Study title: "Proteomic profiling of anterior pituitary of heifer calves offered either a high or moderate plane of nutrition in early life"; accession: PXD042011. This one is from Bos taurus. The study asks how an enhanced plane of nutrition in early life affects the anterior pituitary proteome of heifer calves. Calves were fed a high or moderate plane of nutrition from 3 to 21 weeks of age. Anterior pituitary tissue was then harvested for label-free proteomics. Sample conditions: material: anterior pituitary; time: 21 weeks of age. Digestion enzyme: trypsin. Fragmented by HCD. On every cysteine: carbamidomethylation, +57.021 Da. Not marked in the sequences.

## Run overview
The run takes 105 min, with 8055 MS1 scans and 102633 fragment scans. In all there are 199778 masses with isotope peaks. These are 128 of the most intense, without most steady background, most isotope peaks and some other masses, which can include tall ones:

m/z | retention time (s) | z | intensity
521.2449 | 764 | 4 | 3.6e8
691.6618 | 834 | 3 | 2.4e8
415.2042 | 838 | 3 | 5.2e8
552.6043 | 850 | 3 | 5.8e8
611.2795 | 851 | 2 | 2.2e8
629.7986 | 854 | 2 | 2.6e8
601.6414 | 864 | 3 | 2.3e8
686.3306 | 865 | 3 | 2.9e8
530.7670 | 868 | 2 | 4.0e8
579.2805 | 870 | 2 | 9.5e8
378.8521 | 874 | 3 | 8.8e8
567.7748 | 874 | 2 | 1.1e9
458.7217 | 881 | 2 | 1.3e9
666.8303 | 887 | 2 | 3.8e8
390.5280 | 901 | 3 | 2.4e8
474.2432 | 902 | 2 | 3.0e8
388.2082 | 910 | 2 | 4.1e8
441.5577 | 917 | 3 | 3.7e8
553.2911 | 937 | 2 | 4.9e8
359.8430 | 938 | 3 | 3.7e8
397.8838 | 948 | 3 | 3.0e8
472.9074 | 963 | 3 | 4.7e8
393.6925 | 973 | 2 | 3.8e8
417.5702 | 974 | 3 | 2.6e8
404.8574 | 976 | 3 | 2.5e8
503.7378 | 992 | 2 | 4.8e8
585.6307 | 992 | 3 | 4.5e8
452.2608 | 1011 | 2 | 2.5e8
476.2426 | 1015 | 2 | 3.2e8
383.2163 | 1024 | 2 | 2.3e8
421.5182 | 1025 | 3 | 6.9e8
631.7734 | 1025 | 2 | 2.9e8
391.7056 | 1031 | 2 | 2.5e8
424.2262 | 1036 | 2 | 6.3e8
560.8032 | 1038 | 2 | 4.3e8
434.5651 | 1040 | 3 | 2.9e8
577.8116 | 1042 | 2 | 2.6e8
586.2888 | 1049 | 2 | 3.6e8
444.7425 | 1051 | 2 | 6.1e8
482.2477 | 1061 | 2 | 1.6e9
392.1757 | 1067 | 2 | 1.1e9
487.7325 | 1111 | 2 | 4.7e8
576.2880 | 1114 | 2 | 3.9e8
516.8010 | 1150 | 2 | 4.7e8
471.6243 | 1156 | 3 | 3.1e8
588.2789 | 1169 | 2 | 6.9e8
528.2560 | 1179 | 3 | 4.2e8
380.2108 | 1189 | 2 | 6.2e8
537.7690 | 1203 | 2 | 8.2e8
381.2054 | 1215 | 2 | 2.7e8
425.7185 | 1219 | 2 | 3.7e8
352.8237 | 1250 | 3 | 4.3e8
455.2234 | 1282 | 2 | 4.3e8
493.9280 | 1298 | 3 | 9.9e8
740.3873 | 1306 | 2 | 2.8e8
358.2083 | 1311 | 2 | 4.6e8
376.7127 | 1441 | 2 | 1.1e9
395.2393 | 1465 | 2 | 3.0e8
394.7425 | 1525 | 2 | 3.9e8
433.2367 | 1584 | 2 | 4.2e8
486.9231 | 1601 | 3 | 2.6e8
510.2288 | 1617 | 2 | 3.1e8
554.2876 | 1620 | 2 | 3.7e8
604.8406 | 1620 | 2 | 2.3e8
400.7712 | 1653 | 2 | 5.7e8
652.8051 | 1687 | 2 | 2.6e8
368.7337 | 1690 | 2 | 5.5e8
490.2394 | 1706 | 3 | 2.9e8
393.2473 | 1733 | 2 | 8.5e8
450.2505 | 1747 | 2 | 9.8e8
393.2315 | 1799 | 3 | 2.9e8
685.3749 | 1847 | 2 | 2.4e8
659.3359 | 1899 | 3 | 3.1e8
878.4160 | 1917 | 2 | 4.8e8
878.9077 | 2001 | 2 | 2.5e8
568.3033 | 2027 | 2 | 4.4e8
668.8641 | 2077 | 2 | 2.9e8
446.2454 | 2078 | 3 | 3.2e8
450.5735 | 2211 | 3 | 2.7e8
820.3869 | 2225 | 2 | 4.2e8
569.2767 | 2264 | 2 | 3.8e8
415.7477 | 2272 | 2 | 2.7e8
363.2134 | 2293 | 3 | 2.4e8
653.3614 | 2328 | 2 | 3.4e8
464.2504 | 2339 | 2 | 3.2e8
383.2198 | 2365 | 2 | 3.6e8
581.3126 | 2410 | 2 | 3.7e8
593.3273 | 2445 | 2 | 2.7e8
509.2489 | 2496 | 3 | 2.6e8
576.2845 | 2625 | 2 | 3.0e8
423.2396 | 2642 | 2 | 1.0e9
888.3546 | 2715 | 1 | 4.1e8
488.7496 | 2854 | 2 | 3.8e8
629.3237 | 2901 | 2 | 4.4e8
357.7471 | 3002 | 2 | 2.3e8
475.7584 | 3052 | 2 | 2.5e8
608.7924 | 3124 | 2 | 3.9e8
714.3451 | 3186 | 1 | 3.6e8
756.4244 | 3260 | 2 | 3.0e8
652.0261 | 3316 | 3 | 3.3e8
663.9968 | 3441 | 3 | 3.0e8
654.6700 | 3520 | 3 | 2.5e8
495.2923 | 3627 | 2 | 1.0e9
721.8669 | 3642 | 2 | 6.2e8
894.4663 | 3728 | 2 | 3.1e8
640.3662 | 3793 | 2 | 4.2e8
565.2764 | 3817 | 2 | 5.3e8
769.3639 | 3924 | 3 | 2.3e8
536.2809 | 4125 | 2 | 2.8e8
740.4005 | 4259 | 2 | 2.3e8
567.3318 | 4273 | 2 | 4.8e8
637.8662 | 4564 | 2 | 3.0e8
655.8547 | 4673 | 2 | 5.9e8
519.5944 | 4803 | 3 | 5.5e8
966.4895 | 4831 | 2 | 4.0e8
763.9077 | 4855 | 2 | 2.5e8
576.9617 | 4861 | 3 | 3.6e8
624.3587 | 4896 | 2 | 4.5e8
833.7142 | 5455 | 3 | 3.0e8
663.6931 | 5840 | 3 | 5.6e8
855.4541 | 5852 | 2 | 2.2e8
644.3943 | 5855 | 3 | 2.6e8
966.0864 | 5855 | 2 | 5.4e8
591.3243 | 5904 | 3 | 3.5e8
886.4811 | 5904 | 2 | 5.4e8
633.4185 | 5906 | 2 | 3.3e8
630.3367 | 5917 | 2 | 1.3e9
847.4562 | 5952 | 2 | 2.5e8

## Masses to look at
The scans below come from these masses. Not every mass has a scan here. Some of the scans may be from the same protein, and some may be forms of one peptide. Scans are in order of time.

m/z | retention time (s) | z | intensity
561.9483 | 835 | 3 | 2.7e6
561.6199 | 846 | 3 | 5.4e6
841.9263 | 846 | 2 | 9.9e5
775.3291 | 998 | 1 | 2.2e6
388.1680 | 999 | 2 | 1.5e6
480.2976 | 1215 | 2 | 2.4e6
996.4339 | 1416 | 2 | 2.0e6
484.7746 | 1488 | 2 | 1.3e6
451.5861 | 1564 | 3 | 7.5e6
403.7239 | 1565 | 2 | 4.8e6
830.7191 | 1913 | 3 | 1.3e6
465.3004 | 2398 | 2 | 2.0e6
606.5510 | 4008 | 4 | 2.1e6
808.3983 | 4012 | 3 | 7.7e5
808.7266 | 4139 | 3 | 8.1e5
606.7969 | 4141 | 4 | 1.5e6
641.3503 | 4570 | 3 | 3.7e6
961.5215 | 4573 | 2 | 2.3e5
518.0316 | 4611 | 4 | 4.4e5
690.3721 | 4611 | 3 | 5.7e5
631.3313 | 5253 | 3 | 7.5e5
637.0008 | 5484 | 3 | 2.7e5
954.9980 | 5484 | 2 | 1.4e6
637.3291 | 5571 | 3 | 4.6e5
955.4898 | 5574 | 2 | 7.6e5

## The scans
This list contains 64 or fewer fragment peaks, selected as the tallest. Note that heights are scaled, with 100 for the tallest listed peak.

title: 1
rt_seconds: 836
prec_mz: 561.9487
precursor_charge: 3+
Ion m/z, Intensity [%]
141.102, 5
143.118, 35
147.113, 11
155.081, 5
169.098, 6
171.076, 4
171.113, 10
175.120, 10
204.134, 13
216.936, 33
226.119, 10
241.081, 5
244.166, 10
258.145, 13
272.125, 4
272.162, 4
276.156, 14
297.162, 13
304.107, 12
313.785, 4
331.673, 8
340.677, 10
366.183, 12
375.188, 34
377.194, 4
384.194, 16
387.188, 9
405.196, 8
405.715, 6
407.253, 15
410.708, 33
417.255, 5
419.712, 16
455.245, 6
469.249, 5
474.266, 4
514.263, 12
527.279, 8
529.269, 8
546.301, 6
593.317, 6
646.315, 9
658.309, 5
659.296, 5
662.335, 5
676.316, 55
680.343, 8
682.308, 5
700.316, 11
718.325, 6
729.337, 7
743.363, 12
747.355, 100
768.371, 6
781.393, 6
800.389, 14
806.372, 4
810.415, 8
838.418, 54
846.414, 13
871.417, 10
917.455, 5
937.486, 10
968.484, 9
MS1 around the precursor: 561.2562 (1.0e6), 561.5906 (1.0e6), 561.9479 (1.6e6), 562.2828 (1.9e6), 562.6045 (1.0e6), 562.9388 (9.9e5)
Proposed sequence: RLHEGSSAVAN[+0.9840]GVEEK
How sure: probable
Also possible: nothing close
Source protein: Septin 9 (SEPTIN9, A0A3Q1MB56)
What each peak is:
  143.118 int AV-CO
  147.113 y1
  171.113 int AV
  258.145 y2-H2O
  272.125 int N[+0.9840]GV
  276.156 y2
  297.162 b5++
  331.673 b6-H2O++
  340.677 b6++
  375.188 b7-H2O++
  384.194 b7++
  387.188 y3-H2O
  405.196 y3
  407.253 b3
  410.708 b8-H2O++
  419.712 b8++
  469.249 b9++
  593.317 b5
  658.309 y6-H2O
  659.296 y6-NH3
  662.335 b6-H2O
  676.316 y6
  680.343 b6
  729.337 y7-H2O
  747.355 y7
  838.418 b8
  846.414 y8
  917.455 y9
  937.486 b9

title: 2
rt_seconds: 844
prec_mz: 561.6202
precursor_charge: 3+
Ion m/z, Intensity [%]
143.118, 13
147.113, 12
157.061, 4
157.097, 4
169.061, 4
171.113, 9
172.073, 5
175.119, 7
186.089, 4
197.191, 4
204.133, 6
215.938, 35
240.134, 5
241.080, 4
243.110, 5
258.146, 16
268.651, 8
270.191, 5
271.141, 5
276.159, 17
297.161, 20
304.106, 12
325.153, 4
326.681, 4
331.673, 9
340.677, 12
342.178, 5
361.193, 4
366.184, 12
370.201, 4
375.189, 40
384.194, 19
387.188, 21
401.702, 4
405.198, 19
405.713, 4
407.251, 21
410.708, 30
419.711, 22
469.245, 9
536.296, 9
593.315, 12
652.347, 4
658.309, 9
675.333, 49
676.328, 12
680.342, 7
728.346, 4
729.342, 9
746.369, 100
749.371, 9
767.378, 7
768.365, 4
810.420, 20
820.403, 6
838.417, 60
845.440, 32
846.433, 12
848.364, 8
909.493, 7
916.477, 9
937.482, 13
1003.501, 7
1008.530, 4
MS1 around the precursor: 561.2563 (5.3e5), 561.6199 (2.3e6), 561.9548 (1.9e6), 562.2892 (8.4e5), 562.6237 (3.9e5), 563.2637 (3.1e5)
Compared with scan 1, this peptide measures about 0.99 Da lighter. Shared peaks include that scan's b7++, b8, b8++, b9, b9++, y1, y2 and y3. Shifted by that mass: that scan's y6 to 675.333, y7 to 746.369, y8 to 845.440, y9 to 916.477.
Proposed sequence: RLHEGSSAVANGVEEK
How sure: secure
Also possible: nothing close
Source protein: Septin 9 (SEPTIN9, A0A3Q1MB56)
What each peak is:
  143.118 int AV-CO
  147.113 y1
  157.097 int GV
  171.113 int AV
  172.073 int NG
  186.089 int AN
  204.133 b3++
  243.110 int ANG
  258.146 y2-H2O
  268.651 b4++
  270.191 b2
  271.141 int NGV
  276.159 y2
  297.161 b5++
  331.673 b6-H2O++
  340.677 b6++
  342.178 int VANG
  375.189 b7-H2O++
  384.194 b7++
  387.188 y3-H2O
  405.198 y3
  407.251 b3
  410.708 b8-H2O++
  419.711 b8++
  469.245 b9++
  536.296 b4
  593.315 b5
  658.309 y6-NH3
  675.333 y6
  680.342 b6
  728.346 y7-H2O
  729.342 y7-NH3
  746.369 y7
  749.371 b7-H2O
  767.378 b7
  810.420 a8
  820.403 b8-H2O
  838.417 b8
  845.440 y8
  909.493 a9
  916.477 y9
  937.482 b9
  1003.501 y10
  1008.530 b10

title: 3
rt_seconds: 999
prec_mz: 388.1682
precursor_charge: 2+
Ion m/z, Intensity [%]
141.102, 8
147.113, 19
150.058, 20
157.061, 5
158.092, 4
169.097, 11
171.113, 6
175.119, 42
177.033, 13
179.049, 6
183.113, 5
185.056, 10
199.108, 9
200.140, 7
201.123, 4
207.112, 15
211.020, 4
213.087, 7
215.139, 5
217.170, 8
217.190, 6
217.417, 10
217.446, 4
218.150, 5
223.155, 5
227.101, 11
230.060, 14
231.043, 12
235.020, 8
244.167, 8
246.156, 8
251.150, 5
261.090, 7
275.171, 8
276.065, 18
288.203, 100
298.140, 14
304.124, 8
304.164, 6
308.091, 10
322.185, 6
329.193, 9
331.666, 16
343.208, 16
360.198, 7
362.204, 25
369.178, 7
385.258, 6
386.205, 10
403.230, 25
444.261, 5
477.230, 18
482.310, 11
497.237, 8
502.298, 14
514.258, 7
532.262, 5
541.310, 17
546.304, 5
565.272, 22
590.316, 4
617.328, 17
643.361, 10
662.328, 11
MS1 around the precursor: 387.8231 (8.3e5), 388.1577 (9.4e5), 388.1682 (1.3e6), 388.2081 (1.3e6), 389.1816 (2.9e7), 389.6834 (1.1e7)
Proposed sequence: APEAQEM
How sure: probable
Also possible: nothing close
Source protein: Septin 9 (SEPTIN9, A0A3Q1MB56)
What each peak is:
  141.102 a2
  150.058 y1
  169.097 b2
  261.090 y2-H2O
  298.140 b3
  369.178 b4
  497.237 b5

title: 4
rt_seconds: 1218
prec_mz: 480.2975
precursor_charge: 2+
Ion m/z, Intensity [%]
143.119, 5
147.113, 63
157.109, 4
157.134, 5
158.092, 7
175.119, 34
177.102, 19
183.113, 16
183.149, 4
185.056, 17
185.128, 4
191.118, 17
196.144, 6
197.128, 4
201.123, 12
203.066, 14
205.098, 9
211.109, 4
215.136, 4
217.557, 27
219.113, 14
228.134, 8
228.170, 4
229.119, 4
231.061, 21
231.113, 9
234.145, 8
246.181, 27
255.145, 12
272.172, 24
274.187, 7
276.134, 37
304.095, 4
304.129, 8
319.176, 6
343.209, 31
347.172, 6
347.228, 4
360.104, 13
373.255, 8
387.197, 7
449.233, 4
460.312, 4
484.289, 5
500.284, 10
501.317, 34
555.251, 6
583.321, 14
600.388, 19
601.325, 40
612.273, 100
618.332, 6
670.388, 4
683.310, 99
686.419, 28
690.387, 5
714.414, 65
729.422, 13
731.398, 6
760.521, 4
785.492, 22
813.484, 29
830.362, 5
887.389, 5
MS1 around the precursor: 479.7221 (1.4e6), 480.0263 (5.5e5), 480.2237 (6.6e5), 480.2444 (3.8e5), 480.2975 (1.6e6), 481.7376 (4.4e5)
Proposed sequence: RTEITIVK
How sure: secure
Also possible: nothing close
Source protein: Septin 9 (SEPTIN9, A0A3Q1MB56)
What each peak is:
  147.113 y1
  228.170 y2-H2O
  246.181 y2
  343.209 y6-NH3++
  387.197 b3
  460.312 y4
  500.284 b4
  583.321 b5-H2O
  601.325 b5
  686.419 a6
  714.414 b6
  785.492 a7
  813.484 b7

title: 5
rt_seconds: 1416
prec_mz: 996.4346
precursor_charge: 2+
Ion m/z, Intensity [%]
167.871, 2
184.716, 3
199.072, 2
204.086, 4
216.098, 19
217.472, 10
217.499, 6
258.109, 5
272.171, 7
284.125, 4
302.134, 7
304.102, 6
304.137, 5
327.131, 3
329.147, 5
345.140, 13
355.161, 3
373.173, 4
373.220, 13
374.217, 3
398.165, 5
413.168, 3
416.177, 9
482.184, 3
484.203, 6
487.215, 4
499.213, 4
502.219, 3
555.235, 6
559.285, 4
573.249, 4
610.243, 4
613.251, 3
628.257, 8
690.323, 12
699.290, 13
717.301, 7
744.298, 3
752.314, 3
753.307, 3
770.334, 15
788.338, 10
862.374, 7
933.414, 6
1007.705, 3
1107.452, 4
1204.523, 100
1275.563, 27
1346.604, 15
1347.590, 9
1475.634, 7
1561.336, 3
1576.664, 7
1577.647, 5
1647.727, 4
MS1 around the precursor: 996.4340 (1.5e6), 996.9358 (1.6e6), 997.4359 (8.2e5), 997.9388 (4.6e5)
Proposed sequence: SQEATEAAPSSAGDMADTPR
How sure: secure
Also possible: nothing close
Source protein: Septin 9 (SEPTIN9, A0A3Q1MB56)
What each peak is:
  199.072 b2-NH3
  216.098 b2
  258.109 int QE
  272.171 y2
  284.125 int EAT-H2O
  302.134 int EAT
  327.131 b3-H2O
  329.147 int QEA
  345.140 b3
  373.173 int ATEA
  373.220 y3
  398.165 b4-H2O
  416.177 b4
  499.213 b5-H2O
  502.219 y10-NH3++
  559.285 y5
  628.257 b6-H2O
  690.323 y6
  699.290 b7-H2O
  717.301 b7
  770.334 b8-H2O
  788.338 b8
  862.374 y8
  933.414 y9
  1204.523 y12
  1275.563 y13
  1346.604 y14
  1475.634 y15
  1576.664 y16
  1647.727 y17

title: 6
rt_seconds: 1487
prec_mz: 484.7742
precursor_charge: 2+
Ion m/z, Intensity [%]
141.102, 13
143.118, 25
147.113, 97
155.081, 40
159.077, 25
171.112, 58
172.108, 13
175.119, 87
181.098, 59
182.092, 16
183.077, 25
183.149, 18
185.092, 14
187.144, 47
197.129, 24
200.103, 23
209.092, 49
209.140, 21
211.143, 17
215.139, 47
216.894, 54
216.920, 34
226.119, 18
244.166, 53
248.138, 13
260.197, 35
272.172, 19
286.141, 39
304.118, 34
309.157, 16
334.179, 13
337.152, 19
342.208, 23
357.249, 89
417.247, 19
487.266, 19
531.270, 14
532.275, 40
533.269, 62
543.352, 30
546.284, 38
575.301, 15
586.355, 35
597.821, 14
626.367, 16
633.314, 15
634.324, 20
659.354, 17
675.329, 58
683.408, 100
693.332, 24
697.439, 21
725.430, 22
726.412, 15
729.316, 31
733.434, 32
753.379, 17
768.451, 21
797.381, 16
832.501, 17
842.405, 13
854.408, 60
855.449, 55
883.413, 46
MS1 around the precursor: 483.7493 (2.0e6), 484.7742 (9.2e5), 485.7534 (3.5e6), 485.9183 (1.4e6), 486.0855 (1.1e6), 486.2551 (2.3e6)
Proposed sequence: LGDPTGPALK
How sure: secure
Also possible: nothing close
Source protein: Septin 9 (SEPTIN9, A0A3Q1MB56)
What each peak is:
  143.118 a2
  147.113 y1
  171.112 b2
  226.119 int GPA
  260.197 y2
  286.141 b3
  342.208 y7++
  586.355 y6
  683.408 y7
  855.449 y9

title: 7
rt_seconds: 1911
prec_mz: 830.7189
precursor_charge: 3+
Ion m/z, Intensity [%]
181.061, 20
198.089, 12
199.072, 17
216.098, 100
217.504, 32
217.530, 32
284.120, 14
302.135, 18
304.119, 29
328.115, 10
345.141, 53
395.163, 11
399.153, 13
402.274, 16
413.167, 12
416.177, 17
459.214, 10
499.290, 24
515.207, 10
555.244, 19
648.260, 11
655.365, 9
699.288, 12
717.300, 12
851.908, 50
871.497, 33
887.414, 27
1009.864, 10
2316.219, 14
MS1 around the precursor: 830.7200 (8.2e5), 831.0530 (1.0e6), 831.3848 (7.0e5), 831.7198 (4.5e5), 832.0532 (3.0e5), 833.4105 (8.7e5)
Relative to scan 5, this peptide measures about 498.28 Da heavier. The peaks in common include that scan's b2, b3, b4 and b7. Moved by the same mass: scan 5's y3 to 871.497 (y8 here).
Proposed sequence: SQEATEAAPSSAGDMADTPRDAALK
How sure: probable
Also possible: nothing close
Source protein: Septin 9 (SEPTIN9, A0A3Q1MB56)
What each peak is:
  198.089 b2-H2O
  199.072 b2-NH3
  216.098 b2
  302.135 int EAT
  328.115 b3-NH3
  345.141 b3
  399.153 b4-NH3
  402.274 y4
  416.177 b4
  499.290 y5-H2O
  515.207 int PSSAGD
  699.288 b7-H2O
  717.300 b7
  851.908 y17++
  871.497 y8
  887.414 y18++

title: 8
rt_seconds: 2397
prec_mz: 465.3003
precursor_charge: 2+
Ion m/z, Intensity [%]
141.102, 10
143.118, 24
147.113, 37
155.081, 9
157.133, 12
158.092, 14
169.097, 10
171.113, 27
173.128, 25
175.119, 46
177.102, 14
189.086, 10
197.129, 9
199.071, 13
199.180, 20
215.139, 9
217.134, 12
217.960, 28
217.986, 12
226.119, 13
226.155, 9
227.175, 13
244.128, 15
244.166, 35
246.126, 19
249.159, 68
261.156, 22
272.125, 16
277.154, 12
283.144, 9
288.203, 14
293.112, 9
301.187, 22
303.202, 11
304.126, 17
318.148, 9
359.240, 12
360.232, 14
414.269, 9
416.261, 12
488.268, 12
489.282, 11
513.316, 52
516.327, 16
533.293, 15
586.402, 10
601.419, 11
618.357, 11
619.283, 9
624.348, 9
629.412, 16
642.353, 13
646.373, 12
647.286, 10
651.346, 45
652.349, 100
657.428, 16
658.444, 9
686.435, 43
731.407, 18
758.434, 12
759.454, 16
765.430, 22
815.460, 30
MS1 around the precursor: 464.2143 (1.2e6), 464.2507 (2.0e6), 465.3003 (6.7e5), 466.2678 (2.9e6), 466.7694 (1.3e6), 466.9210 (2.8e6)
Proposed sequence: RIFVLGPK
How sure: probable
Also possible: nothing close
Source protein: Elongation factor-like GTPase 1 (EFL1, A0AAA9TE99)
What each peak is:
  147.113 y1
  226.155 y2-H2O
  244.166 y2
  301.187 y3
  414.269 y4
  516.327 b4
  601.419 a5
  629.412 b5
  658.444 a6
  686.435 b6

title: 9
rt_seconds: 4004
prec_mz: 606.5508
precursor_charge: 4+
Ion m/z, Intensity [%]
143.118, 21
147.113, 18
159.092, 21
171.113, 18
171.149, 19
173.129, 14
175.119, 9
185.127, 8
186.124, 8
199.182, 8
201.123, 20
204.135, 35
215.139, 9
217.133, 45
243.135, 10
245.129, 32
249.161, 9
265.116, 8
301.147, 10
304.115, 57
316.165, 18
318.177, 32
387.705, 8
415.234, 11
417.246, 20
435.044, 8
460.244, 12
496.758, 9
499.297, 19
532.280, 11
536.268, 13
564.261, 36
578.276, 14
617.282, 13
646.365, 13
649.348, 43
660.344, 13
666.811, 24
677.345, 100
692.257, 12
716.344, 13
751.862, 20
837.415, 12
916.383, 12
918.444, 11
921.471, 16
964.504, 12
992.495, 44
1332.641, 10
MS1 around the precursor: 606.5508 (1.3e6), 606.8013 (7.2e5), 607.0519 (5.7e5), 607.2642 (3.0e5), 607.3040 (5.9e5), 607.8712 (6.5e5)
Proposed sequence: FREMIPFAVVGSDHEYQVNGK
How sure: secure
Also possible: nothing close
Source protein: Septin 9 (SEPTIN9, A0A3Q1MB56)
What each peak is:
  143.118 int AV-CO
  147.113 y1
  171.113 int AV
  186.124 y2-H2O
  204.135 y2
  217.133 int PF-CO
  245.129 int PF
  301.147 y3-NH3
  316.165 int PFA
  318.177 y3
  387.705 b6++
  415.234 int PFAV
  417.246 y4
  496.758 b8++
  536.268 a4
  564.261 b4
  617.282 y11++
  649.348 a5
  666.811 y12++
  677.345 b5
  716.344 y13++
  751.862 y14++
  837.415 y7
  921.471 b7
  964.504 a8
  992.495 b8
  1332.641 y12

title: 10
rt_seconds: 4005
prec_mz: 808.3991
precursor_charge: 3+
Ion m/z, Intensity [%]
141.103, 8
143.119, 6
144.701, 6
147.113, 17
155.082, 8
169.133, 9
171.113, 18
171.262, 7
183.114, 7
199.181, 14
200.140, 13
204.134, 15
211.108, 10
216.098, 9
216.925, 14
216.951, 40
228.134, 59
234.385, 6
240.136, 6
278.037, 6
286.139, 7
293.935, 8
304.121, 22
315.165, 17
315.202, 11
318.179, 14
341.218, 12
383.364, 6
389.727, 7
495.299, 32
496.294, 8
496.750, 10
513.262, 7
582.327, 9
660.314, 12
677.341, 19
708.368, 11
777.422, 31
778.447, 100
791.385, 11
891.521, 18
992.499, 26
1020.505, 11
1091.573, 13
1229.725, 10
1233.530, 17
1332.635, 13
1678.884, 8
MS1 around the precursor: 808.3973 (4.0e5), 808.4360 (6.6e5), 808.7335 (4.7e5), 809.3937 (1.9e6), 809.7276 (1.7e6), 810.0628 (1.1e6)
The same neutral mass as scan 9, in a different charge state and at about the same time. The peaks in common include scan 9's b5, b8, b8++, y1, y2, y3 and y12.
Proposed sequence: FREMIPFAVVGSDHEYQVNGK
How sure: probable
Also possible: nothing close
Source protein: Septin 9 (SEPTIN9, A0A3Q1MB56)
What each peak is:
  147.113 y1
  204.134 y2
  318.179 y3
  496.750 b8++
  660.314 b5-NH3
  677.341 b5
  708.368 y6
  992.499 b8
  1091.573 b9
  1233.530 y11
  1332.635 y12
Another precursor seems to contribute: NLSPTPAGSSQGPPLQIPVSPGPPK/3 at m/z 808.44, with b2 228.134, b3 315.165, y3 341.218, y6 582.327, y8 778.447, y12 1229.725

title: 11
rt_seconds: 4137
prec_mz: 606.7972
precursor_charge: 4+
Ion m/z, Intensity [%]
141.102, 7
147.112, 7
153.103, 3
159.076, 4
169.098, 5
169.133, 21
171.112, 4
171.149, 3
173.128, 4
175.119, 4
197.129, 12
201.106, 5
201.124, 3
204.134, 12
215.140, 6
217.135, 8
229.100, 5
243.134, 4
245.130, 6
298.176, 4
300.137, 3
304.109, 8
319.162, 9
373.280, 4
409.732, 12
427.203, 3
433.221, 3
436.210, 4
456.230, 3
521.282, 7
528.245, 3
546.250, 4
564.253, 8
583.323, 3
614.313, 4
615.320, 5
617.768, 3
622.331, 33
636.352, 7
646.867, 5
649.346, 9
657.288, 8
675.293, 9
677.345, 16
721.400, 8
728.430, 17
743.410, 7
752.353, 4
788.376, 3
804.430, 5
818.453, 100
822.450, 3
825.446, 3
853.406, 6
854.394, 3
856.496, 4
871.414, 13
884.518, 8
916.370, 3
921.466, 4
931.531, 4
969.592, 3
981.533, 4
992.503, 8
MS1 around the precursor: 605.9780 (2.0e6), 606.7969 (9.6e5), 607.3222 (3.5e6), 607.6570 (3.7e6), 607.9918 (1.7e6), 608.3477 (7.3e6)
Against scan 10, the neutral mass is about 0.98 Da heavier. Recurring here: that scan's b5, b8, y1 and y2. Moved by the same mass: scan 10's y3 to 319.162.
Proposed sequence: FREMIPFAVVGSDHEYQVN[+0.9840]GK
How sure: probable
Also possible: nothing close
Source protein: Septin 9 (SEPTIN9, A0A3Q1MB56)
What each peak is:
  147.112 y1
  201.106 y4-NH3++
  204.134 y2
  319.162 y3
  433.221 b3
  546.250 b4-H2O
  564.253 b4
  615.320 b11-H2O++
  617.768 y11++
  649.346 a5
  677.345 b5
  752.353 y14++
  921.466 b7
  992.503 b8

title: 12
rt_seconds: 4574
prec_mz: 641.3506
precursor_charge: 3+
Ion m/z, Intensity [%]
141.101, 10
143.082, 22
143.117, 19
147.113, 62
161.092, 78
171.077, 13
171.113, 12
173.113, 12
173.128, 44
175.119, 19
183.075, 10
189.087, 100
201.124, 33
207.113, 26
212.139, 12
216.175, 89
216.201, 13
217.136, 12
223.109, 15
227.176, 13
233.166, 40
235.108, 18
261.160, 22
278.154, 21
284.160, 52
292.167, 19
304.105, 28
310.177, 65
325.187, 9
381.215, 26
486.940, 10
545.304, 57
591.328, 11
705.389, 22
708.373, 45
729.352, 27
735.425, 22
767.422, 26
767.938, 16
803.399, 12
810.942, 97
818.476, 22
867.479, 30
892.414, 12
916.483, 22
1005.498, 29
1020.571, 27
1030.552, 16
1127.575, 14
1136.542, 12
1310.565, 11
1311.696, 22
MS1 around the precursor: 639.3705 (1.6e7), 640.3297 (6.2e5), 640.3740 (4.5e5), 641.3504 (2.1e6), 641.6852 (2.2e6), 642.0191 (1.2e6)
Proposed sequence: TSISFLSRPDLPNLAYK
How sure: secure
Also possible: nothing close
Source protein: Palmitoyl-protein thioesterase ABHD10, mitochondrial (ABHD10, Q5E9H9)
What each peak is:
  147.113 y1
  161.092 a2
  171.077 b2-H2O
  173.128 int SI-CO
  189.087 b2
  201.124 int SI
  207.113 int SF-CO
  233.166 int FL-CO
  235.108 int SF
  261.160 int FL
  284.160 b3-H2O
  292.167 y2-H2O
  310.177 y2
  325.187 int LPN
  381.215 y3
  705.389 y6
  767.422 y13++
  810.942 y14++
  818.476 y7
  867.479 y15++
  916.483 y8-NH3
  1030.552 y9

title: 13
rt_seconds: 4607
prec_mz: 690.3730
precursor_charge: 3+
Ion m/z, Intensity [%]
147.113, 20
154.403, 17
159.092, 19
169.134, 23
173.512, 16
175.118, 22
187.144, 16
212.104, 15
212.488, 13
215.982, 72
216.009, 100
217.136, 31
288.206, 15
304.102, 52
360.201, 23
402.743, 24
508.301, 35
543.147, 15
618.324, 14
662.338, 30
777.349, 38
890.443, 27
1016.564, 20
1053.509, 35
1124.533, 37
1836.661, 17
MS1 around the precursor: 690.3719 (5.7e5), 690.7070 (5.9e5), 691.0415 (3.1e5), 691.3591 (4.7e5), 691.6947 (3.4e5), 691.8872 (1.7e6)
Proposed sequence: TLRHPNILAYIDGLETDK
How sure: probable
Also possible: nothing close
Source protein: N-terminal kinase-like protein (SCYL1, A6QLH6)
What each peak is:
  147.113 y1
  187.144 a2
  360.201 b6++
  508.301 b4
  662.338 y6
  777.349 y7
  890.443 y8
  1053.509 y9
  1124.533 y10

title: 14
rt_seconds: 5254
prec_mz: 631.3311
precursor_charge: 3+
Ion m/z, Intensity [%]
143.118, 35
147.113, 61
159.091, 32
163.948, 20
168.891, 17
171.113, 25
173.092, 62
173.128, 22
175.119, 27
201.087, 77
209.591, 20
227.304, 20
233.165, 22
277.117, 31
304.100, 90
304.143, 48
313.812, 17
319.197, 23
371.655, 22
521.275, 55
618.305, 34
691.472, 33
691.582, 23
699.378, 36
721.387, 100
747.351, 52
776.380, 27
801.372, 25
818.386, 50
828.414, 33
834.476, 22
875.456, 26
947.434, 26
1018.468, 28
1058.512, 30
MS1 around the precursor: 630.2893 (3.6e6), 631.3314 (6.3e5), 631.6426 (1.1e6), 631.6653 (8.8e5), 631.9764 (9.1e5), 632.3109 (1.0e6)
Proposed sequence: NSDRLIEETISIAMATK
How sure: probable
Also possible: nothing close
Source protein: Golgi SNAP receptor complex member 1 (GOSR1, Q2TBU3)
What each peak is:
  147.113 y1
  319.197 y3
  521.275 y5
  699.378 b6
  721.387 y7
  828.414 b7
  834.476 y8
  1058.512 b9
Another precursor seems to contribute: AELEYGLVAEAEAEAAEK/3 at m/z 631.64, with b2 201.087, y6 618.305, y7 747.351, b7 776.380, y8 818.386, b8 875.456, y9 947.434, y10 1018.468

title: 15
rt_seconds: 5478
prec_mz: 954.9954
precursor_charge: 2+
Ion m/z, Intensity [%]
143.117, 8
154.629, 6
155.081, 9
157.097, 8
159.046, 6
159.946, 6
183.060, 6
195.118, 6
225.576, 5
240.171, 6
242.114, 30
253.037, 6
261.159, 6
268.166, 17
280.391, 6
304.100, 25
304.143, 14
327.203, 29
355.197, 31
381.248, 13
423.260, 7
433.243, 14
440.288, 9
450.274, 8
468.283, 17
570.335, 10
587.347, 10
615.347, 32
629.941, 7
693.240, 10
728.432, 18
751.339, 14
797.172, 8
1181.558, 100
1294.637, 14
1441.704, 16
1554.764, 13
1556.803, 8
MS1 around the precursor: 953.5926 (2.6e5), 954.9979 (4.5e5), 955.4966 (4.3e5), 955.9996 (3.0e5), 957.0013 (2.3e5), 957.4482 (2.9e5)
Proposed sequence: SPGIIFIPGYISNMNGTK
How sure: probable
Also possible: nothing close
Source protein: Palmitoyl-protein thioesterase ABHD10, mitochondrial (ABHD10, Q5E9H9)
What each peak is:
  155.081 int PG
  157.097 a2
  242.114 b3
  261.159 int IF
  268.166 int PGI
  327.203 a4
  355.197 b4
  381.248 int PGII
  440.288 a5
  450.274 b5-H2O
  468.283 b5
  615.347 b6
  728.432 b7
  751.339 y7
  1181.558 y11
  1294.637 y12
  1441.704 y13

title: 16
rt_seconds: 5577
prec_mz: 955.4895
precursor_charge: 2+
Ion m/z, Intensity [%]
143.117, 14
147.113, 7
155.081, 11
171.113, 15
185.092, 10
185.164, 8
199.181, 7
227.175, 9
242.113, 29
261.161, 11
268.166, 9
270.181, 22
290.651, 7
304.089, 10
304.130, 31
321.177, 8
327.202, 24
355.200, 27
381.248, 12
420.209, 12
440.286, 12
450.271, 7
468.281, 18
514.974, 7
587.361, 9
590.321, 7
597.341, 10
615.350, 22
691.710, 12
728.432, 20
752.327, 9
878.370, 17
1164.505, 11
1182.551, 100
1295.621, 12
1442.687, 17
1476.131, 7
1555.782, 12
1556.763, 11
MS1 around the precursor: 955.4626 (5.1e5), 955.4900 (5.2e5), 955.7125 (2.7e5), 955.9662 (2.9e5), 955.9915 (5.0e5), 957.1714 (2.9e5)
Relative to scan 15, the neutral mass is about 0.99 Da heavier. The peaks in common include that scan's b3, b4, b5, b6 and b7. Moved by the same mass: scan 15's y7 to 752.327, y11 to 1182.551, y12 to 1295.621, y13 to 1442.687.
Proposed sequence: SPGIIFIPGYISNMN[+0.9840]GTK
How sure: probable
Also possible: nothing close
Source protein: Palmitoyl-protein thioesterase ABHD10, mitochondrial (ABHD10, Q5E9H9)
What each peak is:
  143.117 int GI-CO
  147.113 y1
  155.081 int PG
  171.113 int GI
  185.092 b2
  199.181 int II-CO
  227.175 int II
  242.113 b3
  261.161 int IF
  268.166 int PGI
  327.202 a4
  355.200 b4
  381.248 int PGII
  420.209 y4
  440.286 a5
  450.271 b5-H2O
  468.281 b5
  597.341 b6-H2O
  615.350 b6
  728.432 b7
  752.327 y7
  1182.551 y11
  1295.621 y12
  1442.687 y13
  1555.782 y14

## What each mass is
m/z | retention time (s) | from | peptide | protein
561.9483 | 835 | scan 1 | RLHEGSSAVAN[+0.9840]GVEEK | SEPTIN9
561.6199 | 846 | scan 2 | RLHEGSSAVANGVEEK | SEPTIN9
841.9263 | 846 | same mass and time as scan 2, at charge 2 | RLHEGSSAVANGVEEK | SEPTIN9
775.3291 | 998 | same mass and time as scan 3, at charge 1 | APEAQEM | SEPTIN9
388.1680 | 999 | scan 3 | APEAQEM | SEPTIN9
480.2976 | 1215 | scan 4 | RTEITIVK | SEPTIN9
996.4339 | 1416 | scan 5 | SQEATEAAPSSAGDMADTPR | SEPTIN9
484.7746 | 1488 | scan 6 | LGDPTGPALK | SEPTIN9
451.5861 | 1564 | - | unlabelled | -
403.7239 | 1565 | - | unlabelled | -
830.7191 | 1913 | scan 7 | SQEATEAAPSSAGDMADTPRDAALK | SEPTIN9
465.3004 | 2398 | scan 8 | RIFVLGPK | EFL1
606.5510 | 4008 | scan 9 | FREMIPFAVVGSDHEYQVNGK | SEPTIN9
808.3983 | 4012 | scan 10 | FREMIPFAVVGSDHEYQVNGK | SEPTIN9
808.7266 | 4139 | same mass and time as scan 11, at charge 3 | FREMIPFAVVGSDHEYQVN[+0.9840]GK | SEPTIN9
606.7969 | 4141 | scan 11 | FREMIPFAVVGSDHEYQVN[+0.9840]GK | SEPTIN9
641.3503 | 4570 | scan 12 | TSISFLSRPDLPNLAYK | ABHD10
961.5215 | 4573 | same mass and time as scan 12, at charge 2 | TSISFLSRPDLPNLAYK | ABHD10
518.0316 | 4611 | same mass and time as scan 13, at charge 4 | TLRHPNILAYIDGLETDK | SCYL1
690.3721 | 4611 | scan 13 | TLRHPNILAYIDGLETDK | SCYL1
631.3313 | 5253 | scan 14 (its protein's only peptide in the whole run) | NSDRLIEETISIAMATK | GOSR1 (rests on one peptide)
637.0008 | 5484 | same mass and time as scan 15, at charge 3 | SPGIIFIPGYISNMNGTK | ABHD10
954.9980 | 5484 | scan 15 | SPGIIFIPGYISNMNGTK | ABHD10
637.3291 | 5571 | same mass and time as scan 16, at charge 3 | SPGIIFIPGYISNMN[+0.9840]GTK | ABHD10
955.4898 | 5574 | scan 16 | SPGIIFIPGYISNMN[+0.9840]GTK | ABHD10

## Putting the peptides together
- Scans 1, 2, 3, 4, 5, 6, 7, 9, 10 and 11: 7 peptides of Septin 9 (SEPTIN9, A0A3Q1MB56). These scans cover residues 19-28, 148-155, 237-261, 490-510 and 563-585 of its 585 residues.
- Scans 12, 15 and 16: 2 peptides of Palmitoyl-protein thioesterase ABHD10, mitochondrial (ABHD10, Q5E9H9). These scans cover residues 53-69 and 75-92 of its 306 residues.